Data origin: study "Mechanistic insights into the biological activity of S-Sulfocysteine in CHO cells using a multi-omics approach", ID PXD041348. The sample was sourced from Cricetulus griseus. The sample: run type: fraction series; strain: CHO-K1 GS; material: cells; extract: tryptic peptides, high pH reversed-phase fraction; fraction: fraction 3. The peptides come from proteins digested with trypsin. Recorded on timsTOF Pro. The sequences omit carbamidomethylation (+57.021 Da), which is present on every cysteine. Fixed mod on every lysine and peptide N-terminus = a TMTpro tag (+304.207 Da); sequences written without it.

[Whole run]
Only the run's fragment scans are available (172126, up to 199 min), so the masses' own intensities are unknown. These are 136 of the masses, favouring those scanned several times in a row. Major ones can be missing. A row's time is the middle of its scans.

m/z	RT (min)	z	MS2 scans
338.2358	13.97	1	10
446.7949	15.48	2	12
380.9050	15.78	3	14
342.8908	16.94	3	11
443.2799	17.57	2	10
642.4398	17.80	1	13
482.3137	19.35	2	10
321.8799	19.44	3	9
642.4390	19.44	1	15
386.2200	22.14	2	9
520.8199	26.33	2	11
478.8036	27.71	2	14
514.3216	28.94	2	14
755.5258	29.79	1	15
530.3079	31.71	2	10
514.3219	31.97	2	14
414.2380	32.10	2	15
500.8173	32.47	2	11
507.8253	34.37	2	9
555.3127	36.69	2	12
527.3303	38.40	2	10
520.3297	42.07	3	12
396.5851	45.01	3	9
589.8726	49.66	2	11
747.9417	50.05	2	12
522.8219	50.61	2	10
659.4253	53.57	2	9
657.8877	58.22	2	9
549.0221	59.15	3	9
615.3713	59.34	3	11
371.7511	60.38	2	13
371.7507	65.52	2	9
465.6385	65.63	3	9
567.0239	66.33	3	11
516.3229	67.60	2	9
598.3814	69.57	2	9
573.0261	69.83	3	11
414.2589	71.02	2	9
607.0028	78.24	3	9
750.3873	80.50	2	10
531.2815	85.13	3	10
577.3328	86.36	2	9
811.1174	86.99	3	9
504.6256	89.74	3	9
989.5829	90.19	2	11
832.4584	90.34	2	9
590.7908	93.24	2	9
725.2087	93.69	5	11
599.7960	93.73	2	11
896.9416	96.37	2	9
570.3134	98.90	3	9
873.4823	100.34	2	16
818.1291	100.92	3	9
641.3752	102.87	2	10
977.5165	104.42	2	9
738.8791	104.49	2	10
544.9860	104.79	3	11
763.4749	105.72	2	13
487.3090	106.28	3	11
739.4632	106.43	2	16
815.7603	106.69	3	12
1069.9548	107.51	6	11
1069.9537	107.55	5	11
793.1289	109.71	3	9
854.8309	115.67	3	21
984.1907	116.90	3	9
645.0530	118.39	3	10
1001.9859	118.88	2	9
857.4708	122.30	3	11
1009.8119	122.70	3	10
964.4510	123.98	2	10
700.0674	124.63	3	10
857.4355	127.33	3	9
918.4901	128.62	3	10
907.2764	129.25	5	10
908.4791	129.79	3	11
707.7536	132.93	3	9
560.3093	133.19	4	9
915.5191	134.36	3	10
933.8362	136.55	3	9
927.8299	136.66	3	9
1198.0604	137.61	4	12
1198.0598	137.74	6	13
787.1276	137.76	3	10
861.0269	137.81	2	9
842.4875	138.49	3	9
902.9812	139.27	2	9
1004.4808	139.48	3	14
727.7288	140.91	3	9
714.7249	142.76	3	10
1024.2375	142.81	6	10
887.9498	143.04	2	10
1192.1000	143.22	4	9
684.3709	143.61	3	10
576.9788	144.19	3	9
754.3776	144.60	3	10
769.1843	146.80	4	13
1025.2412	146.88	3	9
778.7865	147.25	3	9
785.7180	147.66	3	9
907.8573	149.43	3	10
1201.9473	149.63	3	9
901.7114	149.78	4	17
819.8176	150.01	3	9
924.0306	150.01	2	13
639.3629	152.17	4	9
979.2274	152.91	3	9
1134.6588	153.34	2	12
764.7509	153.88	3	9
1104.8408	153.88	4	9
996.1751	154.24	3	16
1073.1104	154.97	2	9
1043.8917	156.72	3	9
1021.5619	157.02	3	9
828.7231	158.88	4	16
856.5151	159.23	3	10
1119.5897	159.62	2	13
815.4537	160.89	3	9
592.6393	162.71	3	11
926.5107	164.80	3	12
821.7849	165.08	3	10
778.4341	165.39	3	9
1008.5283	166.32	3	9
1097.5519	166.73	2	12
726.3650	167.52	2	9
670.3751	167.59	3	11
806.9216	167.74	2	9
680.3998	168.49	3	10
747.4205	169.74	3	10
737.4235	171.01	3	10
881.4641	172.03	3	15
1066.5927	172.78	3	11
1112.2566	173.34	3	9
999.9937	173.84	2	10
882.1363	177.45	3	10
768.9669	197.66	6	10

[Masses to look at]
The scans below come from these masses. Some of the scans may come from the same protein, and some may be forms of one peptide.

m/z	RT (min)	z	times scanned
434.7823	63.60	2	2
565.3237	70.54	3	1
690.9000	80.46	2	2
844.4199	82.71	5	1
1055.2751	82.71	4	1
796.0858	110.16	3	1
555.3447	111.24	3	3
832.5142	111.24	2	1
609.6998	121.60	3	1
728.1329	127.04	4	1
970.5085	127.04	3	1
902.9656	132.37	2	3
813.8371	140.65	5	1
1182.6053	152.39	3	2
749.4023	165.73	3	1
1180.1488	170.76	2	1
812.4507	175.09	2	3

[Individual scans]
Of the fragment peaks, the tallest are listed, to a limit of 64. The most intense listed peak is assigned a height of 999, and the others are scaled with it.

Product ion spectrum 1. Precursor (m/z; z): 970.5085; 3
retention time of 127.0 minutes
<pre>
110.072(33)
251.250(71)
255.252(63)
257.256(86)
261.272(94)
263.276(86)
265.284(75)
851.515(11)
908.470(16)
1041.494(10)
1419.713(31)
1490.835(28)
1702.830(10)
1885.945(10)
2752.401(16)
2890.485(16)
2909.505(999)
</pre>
Best match: FTCEQALQHPWIAGDTALDK
Conf.: highly likely, 90%
Protein: calcium/calmodulin-dependent protein kinase (Camk1, G3GX92)
Explained peaks: 2909.51 [p]; 110.07 [imm(H)]; 1419.71 [b9]; 1490.84 [y11]; 908.47 [b12^2]; 851.52 [y5]; 1041.49 [b6]; 1702.83 [b11]

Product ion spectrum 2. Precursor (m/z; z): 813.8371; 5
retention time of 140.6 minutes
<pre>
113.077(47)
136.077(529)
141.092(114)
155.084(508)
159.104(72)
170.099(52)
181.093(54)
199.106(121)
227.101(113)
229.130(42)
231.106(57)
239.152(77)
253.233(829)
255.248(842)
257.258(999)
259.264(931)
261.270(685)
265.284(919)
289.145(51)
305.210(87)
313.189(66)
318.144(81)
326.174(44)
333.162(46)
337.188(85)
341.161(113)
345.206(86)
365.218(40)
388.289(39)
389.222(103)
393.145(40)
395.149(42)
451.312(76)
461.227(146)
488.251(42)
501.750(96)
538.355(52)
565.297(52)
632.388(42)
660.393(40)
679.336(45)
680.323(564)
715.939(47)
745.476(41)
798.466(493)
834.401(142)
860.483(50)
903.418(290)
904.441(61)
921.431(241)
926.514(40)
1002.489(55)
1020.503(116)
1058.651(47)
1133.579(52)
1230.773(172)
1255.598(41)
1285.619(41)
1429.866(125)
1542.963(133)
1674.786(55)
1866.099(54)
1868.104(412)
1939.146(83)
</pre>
Best match: MEDPGSVLSTACGTPGYVAPEVLAQKPYSK
Conf.: highly likely, 90%
Protein: calcium/calmodulin-dependent protein kinase (Camk1, G3GX92)
Explained peaks: 680.32 [b3]; 136.08 [imm(Y)]; 798.47 [y4]; 1868.10 [y11]; 903.42 [b6-H2O]; 921.43 [b6]; 1230.77 [y5]; 834.40 [b5]; 1542.96 [y8]; 1429.87 [y7]; 1020.50 [b7]; 1939.15 [y12]; 318.14 [PGY internal]; 451.31 [y1]; 313.19 [LAQ internal]; 1002.49 [b7-H2O]; 1133.58 [b8]; 565.30 [b2]; 538.36 [y2]; 488.25 [PGYVA internal]

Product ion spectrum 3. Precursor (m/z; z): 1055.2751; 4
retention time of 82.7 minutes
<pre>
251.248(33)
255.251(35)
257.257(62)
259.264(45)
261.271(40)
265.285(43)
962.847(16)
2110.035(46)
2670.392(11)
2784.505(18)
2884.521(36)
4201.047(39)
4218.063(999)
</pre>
Best match: KLQLGTSQEGQGQPASHGEQLTPTAGGPAAGCCCR
Conf.: about even, 60%
Protein: calcium/calmodulin-dependent protein kinase (Camk1, G3GX92), if the peptide is right
Explained peaks: 4218.06 [p]; 2884.52 [b22]; 2670.39 [b20]

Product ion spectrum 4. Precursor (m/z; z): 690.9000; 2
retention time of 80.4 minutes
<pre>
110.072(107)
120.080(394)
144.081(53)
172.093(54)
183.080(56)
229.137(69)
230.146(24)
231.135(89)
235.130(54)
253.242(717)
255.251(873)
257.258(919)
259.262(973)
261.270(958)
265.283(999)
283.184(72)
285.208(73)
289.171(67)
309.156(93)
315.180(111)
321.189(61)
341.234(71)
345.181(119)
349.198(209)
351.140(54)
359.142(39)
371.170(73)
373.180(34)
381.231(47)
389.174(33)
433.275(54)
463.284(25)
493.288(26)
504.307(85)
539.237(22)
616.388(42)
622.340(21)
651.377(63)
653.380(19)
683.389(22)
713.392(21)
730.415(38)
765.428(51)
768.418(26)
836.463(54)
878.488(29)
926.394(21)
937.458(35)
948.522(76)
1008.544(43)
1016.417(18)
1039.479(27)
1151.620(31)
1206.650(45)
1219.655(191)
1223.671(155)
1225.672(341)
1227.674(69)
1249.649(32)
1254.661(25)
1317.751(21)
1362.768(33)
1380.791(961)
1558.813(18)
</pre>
Best match: QAFNATAVVR
Conf.: highly likely, 90%
Protein: calcium/calmodulin-dependent protein kinase (Camk1, G3GX92)
Explained peaks: 1380.79 [p]; 120.08 [imm(F)]; 504.31 [b2]; 948.52 [y9]; 651.38 [b3]; 836.46 [b5]; 433.28 [b1]; 765.43 [b4]; 1008.54 [b7]; 616.39 [y6]; 730.42 [y7]; 713.39 [y7-NH3]

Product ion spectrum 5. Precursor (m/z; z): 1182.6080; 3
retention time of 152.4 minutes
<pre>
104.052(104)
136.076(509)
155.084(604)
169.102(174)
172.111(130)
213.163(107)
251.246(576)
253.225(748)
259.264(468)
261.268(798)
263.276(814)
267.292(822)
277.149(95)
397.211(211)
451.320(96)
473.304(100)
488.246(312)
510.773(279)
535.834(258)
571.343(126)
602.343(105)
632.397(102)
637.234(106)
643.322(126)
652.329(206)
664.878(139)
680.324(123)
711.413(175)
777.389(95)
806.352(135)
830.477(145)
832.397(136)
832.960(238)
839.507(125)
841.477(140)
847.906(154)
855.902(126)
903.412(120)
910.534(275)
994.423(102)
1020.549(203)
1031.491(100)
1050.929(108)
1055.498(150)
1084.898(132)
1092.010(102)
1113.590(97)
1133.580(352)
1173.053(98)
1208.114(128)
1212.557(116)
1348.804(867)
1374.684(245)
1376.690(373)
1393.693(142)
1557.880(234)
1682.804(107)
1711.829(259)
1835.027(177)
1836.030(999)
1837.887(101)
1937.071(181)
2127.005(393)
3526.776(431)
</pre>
Relative to scan 2, the neutral mass is about 519.35 Da lighter. Recurring here: scan 2's b3 and b8. Shifted by that mass: that scan's y7 to 910.53 (y5 here).
Best match: MEDPGSVLSTACGTPGYVAPEVLAQKPY
Conf.: highly likely, 90%
Protein: calcium/calmodulin-dependent protein kinase (Camk1, G3GX92)
Explained peaks: 1836.03 [y14]; 136.08 [imm(Y)]; 2127.01 [b18]; 1133.58 [b8]; 910.53 [y5]; 1374.68 [b11-H2O]; 832.96 [y12-NH3^2]; 397.21 [VAPE internal]; 652.33 [a3]; 1937.07 [y15]; 841.48 [y12^2]; 839.51 [y4]; 680.32 [b3]; 903.41 [b6-H2O]; 104.05 [imm(M)]; 777.39 [b4]

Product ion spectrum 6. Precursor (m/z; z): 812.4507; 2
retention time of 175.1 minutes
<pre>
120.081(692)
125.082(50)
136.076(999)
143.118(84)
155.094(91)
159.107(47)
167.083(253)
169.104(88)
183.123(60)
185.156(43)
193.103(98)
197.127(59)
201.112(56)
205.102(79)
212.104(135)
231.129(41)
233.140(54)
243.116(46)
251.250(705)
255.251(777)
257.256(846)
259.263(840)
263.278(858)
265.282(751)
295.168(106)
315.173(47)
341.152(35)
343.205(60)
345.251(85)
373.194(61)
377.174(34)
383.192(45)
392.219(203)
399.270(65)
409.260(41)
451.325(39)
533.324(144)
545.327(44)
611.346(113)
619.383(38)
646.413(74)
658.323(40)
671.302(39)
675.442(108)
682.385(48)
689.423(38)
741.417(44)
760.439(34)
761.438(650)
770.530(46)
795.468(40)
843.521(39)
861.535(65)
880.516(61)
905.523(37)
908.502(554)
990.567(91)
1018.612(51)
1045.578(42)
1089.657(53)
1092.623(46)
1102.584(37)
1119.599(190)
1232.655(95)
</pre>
Best match: LDLDFPNLPYL
Conf.: almost certain, 99%
Protein: Glutathione S-transferase (H671_1g2859, A0A061IJD0)
Explained peaks: 136.08 [imm(Y)]; 120.08 [imm(F)]; 761.44 [b4]; 908.50 [b5]; 392.22 [y3]; 1119.60 [b7]; 533.32 [b2]; 295.17 [y2]; 646.41 [b3]; 880.52 [a5]; 1102.58 [b7-NH3]

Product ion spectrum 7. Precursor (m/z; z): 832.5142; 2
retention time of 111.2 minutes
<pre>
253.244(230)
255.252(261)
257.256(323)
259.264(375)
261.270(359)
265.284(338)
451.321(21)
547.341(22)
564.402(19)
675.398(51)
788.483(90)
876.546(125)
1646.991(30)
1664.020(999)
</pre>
Best match: LEQLPSQLK
Conf.: highly likely, 90%
Protein: Glutathione S-transferase (H671_1g2859, A0A061IJD0)
Explained peaks: 1664.02 [p]; 876.55 [y5]; 788.48 [b4]; 675.40 [b3]; 547.34 [b2]; 451.32 [y1]; 564.40 [y2]

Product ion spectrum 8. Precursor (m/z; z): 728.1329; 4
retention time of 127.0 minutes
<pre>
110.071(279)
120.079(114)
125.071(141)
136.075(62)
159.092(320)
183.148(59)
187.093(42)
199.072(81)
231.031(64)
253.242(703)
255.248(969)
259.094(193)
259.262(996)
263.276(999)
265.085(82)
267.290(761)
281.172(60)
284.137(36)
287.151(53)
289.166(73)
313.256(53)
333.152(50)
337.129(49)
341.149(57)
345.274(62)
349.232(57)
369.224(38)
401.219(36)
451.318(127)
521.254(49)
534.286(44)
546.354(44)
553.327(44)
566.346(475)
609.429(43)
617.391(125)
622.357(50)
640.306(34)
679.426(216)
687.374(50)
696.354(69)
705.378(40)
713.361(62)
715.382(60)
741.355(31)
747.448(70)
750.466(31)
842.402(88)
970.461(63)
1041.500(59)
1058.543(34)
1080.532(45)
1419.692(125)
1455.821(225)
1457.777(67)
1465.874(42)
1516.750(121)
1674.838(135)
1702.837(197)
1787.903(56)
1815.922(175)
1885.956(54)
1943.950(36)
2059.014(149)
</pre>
The same neutral mass as scan 1, in a different charge state and at about the same time. The peaks in common include scan 1's b6, b9 and b11.
Best match: FTCEQALQHPWIAGDTALDK
Conf.: almost certain, 99%
Protein: calcium/calmodulin-dependent protein kinase (Camk1, G3GX92)
Explained peaks: 566.35 [y2]; 159.09 [imm(W)]; 110.07 [imm(H)]; 679.43 [y3]; 1702.84 [b11]; 1815.92 [b12]; 2059.01 [b15]; 1674.84 [a11]; 451.32 [y1]; 1419.69 [b9]; 1516.75 [b10]; 120.08 [imm(F)]; 842.40 [b4]; 970.46 [b5]; 713.36 [b3]; 1041.50 [b6]; 1080.53 [b16^2]; 553.33 [b2]; 1943.95 [b14]; 640.31 [PWIAGD internal]; 750.47 [y4]

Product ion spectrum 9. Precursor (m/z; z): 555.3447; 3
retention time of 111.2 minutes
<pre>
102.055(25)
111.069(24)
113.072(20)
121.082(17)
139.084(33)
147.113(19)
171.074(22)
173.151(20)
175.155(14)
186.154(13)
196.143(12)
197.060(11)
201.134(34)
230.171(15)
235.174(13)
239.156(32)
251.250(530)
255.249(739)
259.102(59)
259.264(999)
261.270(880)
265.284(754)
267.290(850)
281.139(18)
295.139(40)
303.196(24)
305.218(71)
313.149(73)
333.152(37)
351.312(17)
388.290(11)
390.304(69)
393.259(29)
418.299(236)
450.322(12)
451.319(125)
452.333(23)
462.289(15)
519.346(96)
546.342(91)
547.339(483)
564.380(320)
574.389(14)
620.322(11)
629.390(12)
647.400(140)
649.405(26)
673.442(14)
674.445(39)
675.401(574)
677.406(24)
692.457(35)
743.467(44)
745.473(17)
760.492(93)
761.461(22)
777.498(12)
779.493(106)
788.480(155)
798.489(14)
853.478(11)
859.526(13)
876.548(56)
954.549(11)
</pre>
The same neutral mass as scan 7, at another charge and at about the same time. Recurring here: that scan's b2, b3, b4, y1 and y5.
Best match: LEQLPSQLK
Conf.: almost certain, 99%
Protein: Glutathione S-transferase (H671_1g2859, A0A061IJD0)
Explained peaks: 675.40 [b3]; 547.34 [b2]; 418.30 [b1]; 788.48 [b4]; 647.40 [a3]; 451.32 [y1]; 779.49 [y4]; 519.35 [a2]; 760.49 [a4]; 313.15 [PSQ internal]; 390.30 [a1]; 876.55 [y5]; 295.14 [PSQ-H2O internal]; 692.46 [y3]; 102.06 [imm(E)]; 859.53 [y5-NH3]; 954.55 [b6-H2O]

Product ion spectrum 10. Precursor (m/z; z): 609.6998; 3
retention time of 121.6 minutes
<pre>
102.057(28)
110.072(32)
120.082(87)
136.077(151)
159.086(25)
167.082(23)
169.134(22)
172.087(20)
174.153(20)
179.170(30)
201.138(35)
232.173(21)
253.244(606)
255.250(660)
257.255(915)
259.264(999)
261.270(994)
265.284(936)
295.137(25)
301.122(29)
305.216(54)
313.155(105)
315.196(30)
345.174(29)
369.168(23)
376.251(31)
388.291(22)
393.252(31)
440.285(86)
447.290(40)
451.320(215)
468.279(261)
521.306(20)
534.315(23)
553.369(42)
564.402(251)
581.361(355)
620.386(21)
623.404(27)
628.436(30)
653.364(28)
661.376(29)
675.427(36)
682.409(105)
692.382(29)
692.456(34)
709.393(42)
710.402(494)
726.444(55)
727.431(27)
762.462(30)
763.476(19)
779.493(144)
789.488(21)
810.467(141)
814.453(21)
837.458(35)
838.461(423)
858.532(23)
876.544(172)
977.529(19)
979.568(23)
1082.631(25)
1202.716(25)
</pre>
Against scan 7, the neutral mass is about 163.06 Da heavier. The peaks in common include scan 7's y1, y2 and y5. Shifted by that mass: scan 7's b2 to 710.40 (b3 here), b3 to 838.46 (b4 here).
Best match: YLEQLPSQLK
Conf.: almost certain, 99%
Protein: Glutathione S-transferase (H671_1g2859, A0A061IJD0)
Explained peaks: 710.40 [b3]; 838.46 [b4]; 581.36 [b2]; 468.28 [b1]; 564.40 [y2]; 451.32 [y1]; 876.54 [y5]; 136.08 [imm(Y)]; 779.49 [y4]; 810.47 [a4]; 682.41 [a3]; 440.29 [a1]; 305.22 [intact tag]; 553.37 [a2]; 692.46 [y3]; 762.46 [y4-NH3]; 858.53 [y5-H2O]

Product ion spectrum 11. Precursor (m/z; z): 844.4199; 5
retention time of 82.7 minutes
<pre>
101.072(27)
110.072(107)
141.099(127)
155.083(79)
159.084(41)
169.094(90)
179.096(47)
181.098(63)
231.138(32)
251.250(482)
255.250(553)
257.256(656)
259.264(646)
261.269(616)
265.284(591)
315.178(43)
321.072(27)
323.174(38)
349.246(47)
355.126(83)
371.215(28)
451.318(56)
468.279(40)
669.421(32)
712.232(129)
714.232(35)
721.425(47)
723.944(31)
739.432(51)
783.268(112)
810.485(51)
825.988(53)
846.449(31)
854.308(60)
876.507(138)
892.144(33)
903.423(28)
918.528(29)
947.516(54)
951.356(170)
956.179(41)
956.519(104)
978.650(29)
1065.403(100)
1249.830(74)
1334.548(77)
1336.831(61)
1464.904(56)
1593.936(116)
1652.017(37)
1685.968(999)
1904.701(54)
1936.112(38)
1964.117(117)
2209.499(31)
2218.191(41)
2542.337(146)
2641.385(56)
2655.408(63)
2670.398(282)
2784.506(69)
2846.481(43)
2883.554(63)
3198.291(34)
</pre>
Best match: KLQLGTSQEGQGQPASHGEQLTPTAGGPAAGCCCR
Conf.: highly likely, 90%
Protein: calcium/calmodulin-dependent protein kinase (Camk1, G3GX92)
Explained peaks: 2670.40 [b20]; 951.36 [y8]; 2542.34 [b19]; 712.23 [y5]; 1964.12 [b13]; 1593.94 [b9]; 783.27 [y6]; 110.07 [imm(H)]; 1065.40 [y10]; 1334.55 [y13]; 1249.83 [b6]; 1336.83 [b7]; 854.31 [y7]; 1464.90 [b8]; 825.99 [b10^2]; 1936.11 [a13]; 723.94 [b8-H2O^2]; 918.53 [b12^2]; 978.65 [b3]; 101.07 [imm(Q)]

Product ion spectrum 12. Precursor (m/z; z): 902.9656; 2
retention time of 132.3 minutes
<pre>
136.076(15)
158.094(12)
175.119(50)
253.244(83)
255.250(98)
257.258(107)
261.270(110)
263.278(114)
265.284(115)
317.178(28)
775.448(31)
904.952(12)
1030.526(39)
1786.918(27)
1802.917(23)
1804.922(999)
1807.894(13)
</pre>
Best match: SSSSMVLGYWDIR
Conf.: about even, 60%
Protein: Glutathione S-transferase (H671_1g2859, A0A061IJD0), if the peptide is right
Explained peaks: 1804.92 [p]; 175.12 [y1]; 136.08 [imm(Y)]; 158.09 [y1-NH3]

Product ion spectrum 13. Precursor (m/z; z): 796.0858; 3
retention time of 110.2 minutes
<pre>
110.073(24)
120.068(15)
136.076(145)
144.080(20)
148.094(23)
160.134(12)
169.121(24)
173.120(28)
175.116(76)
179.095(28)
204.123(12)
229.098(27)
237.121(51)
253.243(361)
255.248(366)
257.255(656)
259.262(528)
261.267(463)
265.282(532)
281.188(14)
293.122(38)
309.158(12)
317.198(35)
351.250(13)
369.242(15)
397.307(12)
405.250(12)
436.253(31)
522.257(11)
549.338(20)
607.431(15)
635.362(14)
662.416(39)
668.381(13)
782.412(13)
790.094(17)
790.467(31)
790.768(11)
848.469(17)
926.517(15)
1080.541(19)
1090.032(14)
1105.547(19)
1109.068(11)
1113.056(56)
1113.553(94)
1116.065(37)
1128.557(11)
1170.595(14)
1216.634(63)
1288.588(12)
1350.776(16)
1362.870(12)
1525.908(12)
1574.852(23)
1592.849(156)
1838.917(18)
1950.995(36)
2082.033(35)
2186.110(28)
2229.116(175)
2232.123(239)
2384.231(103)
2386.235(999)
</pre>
Best match: MLLEYTDTSYEEKR
Conf.: highly likely, 90%
Protein: Glutathione S-transferase (H671_1g2859, A0A061IJD0)
Explained peaks: 2386.24 [p]; 136.08 [imm(Y)]; 175.12 [y1]; 1216.63 [y7]; 662.42 [b3]; 1951.00 [y13]; 436.25 [b1]; 549.34 [b2]; 848.47 [y4-NH3]; 790.09 [p-H2O^3]; 607.43 [y2]; 1170.60 [b7]

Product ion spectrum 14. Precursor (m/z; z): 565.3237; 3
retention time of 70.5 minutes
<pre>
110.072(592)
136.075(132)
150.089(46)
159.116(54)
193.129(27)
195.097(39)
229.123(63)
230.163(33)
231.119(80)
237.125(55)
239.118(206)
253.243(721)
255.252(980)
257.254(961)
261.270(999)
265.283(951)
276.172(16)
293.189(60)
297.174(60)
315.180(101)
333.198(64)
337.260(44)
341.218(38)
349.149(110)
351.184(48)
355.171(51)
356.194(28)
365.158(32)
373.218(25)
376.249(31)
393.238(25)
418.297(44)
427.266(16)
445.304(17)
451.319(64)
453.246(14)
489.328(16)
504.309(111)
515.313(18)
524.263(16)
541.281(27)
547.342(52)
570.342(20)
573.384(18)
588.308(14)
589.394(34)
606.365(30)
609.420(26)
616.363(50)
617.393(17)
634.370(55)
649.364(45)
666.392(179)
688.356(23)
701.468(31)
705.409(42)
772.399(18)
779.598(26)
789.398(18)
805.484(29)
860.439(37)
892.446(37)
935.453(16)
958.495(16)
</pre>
Best match: AQICDTHLK
Conf.: highly likely, 90%
Protein: Protein FAM83A isoform X2 (LOC107977165, A0A9J7GJK6)
Explained peaks: 110.07 [imm(H)]; 504.31 [b2]; 451.32 [y1]; 892.45 [b5]; 589.39 [a3]; 376.25 [b1]; 701.47 [y3]; 393.24 [y4-NH3^2]; 617.39 [b3]
Probable co-eluting peptide: LESAQATFQTHR (3+, m/z 564.97): 541.28 [y4]; 547.34 [b2]; 634.37 [b3]; 688.36 [y5]; 705.41 [b4]; 789.40 [y6]; 860.44 [y7]

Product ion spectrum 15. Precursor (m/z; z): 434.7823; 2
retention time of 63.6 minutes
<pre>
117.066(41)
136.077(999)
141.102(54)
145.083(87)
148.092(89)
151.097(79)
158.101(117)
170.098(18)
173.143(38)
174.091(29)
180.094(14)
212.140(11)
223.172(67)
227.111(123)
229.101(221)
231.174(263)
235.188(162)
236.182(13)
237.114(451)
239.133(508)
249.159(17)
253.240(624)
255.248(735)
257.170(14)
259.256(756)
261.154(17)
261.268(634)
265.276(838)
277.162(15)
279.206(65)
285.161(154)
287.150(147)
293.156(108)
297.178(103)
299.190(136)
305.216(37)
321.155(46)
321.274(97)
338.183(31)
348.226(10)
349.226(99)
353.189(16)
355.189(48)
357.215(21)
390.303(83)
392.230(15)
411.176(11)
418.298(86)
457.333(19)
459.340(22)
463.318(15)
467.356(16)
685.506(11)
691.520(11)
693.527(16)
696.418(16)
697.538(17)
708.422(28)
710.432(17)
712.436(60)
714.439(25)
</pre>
Best match: no peptide assigned

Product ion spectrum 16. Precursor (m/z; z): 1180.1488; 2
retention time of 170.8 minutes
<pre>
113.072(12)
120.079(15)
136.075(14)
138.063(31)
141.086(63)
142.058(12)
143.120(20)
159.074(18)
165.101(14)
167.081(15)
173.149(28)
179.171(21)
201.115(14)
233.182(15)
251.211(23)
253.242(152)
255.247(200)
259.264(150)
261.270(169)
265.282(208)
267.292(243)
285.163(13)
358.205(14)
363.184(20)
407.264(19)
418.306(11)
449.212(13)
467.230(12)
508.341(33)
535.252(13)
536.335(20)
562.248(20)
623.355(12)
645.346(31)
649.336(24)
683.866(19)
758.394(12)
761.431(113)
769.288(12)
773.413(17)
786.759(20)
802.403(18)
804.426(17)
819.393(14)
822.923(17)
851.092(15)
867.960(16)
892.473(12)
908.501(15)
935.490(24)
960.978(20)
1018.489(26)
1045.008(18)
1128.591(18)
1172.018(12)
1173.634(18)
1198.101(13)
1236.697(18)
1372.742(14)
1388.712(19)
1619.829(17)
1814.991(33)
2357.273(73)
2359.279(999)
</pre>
Best match: LDLDFPNLPYLMDGK
Conf.: highly likely, 90%
Protein: Glutathione S-transferase (H671_1g2859, A0A061IJD0)
Explained peaks: 2359.28 [p]; 761.43 [b4]; 508.34 [y2]; 120.08 [imm(F)]; 908.50 [b5]; 136.08 [imm(Y)]; 418.31 [b1]

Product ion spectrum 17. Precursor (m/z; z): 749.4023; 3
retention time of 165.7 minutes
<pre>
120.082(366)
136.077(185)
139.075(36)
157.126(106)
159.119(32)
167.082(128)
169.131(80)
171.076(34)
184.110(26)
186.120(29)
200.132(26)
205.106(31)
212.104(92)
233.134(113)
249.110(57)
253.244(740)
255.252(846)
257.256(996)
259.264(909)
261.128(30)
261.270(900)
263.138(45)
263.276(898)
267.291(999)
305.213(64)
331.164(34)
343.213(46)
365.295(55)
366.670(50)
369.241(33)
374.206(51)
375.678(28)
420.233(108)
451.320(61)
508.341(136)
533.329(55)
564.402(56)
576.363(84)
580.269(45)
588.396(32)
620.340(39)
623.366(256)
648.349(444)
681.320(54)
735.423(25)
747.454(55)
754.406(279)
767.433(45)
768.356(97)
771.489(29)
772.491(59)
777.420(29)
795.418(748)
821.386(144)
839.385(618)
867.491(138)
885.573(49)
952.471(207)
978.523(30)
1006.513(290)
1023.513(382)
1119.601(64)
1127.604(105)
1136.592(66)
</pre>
Against scan 16, this peptide measures about 113.10 Da lighter. The peaks in common include scan 16's y2. Moved by the same mass: scan 16's b4 to 648.35 (b3 here), b5 to 795.42 (b4 here).
Best match: DLDFPNLPYLMDGK
Conf.: almost certain, 99%
Protein: Glutathione S-transferase (H671_1g2859, A0A061IJD0)
Explained peaks: 795.42 [b4]; 648.35 [b3]; 120.08 [imm(F)]; 1006.51 [b6]; 754.41 [y4]; 623.37 [y3]; 136.08 [imm(Y)]; 867.49 [y5]; 508.34 [y2]; 1127.60 [y7]; 305.21 [intact tag]; 1119.60 [b7]; 451.32 [y1]; 533.33 [b2]; 374.21 [LPY internal]; 978.52 [a6]

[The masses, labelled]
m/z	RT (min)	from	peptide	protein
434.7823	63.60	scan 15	unknown	-
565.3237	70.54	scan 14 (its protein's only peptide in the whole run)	AQICDTHLK	Protein FAM83A isoform X2 (A0A9J7GJK6) (rests on one peptide)
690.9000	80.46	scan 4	QAFNATAVVR	Camk1
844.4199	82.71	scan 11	KLQLGTSQEGQGQPASHGEQLTPTAGGPAAGCCCR	Camk1
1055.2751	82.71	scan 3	KLQLGTSQEGQGQPASHGEQLTPTAGGPAAGCCCR (uncertain)	Camk1, if the peptide is right
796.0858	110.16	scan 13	MLLEYTDTSYEEKR	Glutathione S-transferase (A0A061IJD0)
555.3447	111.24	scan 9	LEQLPSQLK	Glutathione S-transferase (A0A061IJD0)
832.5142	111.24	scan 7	LEQLPSQLK	Glutathione S-transferase (A0A061IJD0)
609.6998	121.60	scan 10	YLEQLPSQLK	Glutathione S-transferase (A0A061IJD0)
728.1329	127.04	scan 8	FTCEQALQHPWIAGDTALDK	Camk1
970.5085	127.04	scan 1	FTCEQALQHPWIAGDTALDK	Camk1
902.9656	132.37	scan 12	SSSSMVLGYWDIR (uncertain)	Glutathione S-transferase (A0A061IJD0), if the peptide is right
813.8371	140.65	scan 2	MEDPGSVLSTACGTPGYVAPEVLAQKPYSK	Camk1
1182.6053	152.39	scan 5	MEDPGSVLSTACGTPGYVAPEVLAQKPY	Camk1
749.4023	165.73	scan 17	DLDFPNLPYLMDGK	Glutathione S-transferase (A0A061IJD0)
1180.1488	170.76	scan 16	LDLDFPNLPYLMDGK	Glutathione S-transferase (A0A061IJD0)
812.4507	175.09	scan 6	LDLDFPNLPYL	Glutathione S-transferase (A0A061IJD0)

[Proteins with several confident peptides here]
- Scans 1, 2, 4, 5, 8 and 11: 5 peptides of calcium/calmodulin-dependent protein kinase (Camk1, G3GX92). These scans cover residues 168-197, 265-284, 305-314 and 318-352 of its 374 residues. Scan 3 may belong here too.
- Scans 6, 7, 9, 10, 13, 16 and 17: 6 peptides of Glutathione S-transferase (H671_1g2859, A0A061IJD0). These scans cover residues 25-38, 59-73 and 133-142 of its 248 residues. Scan 12 may belong here too.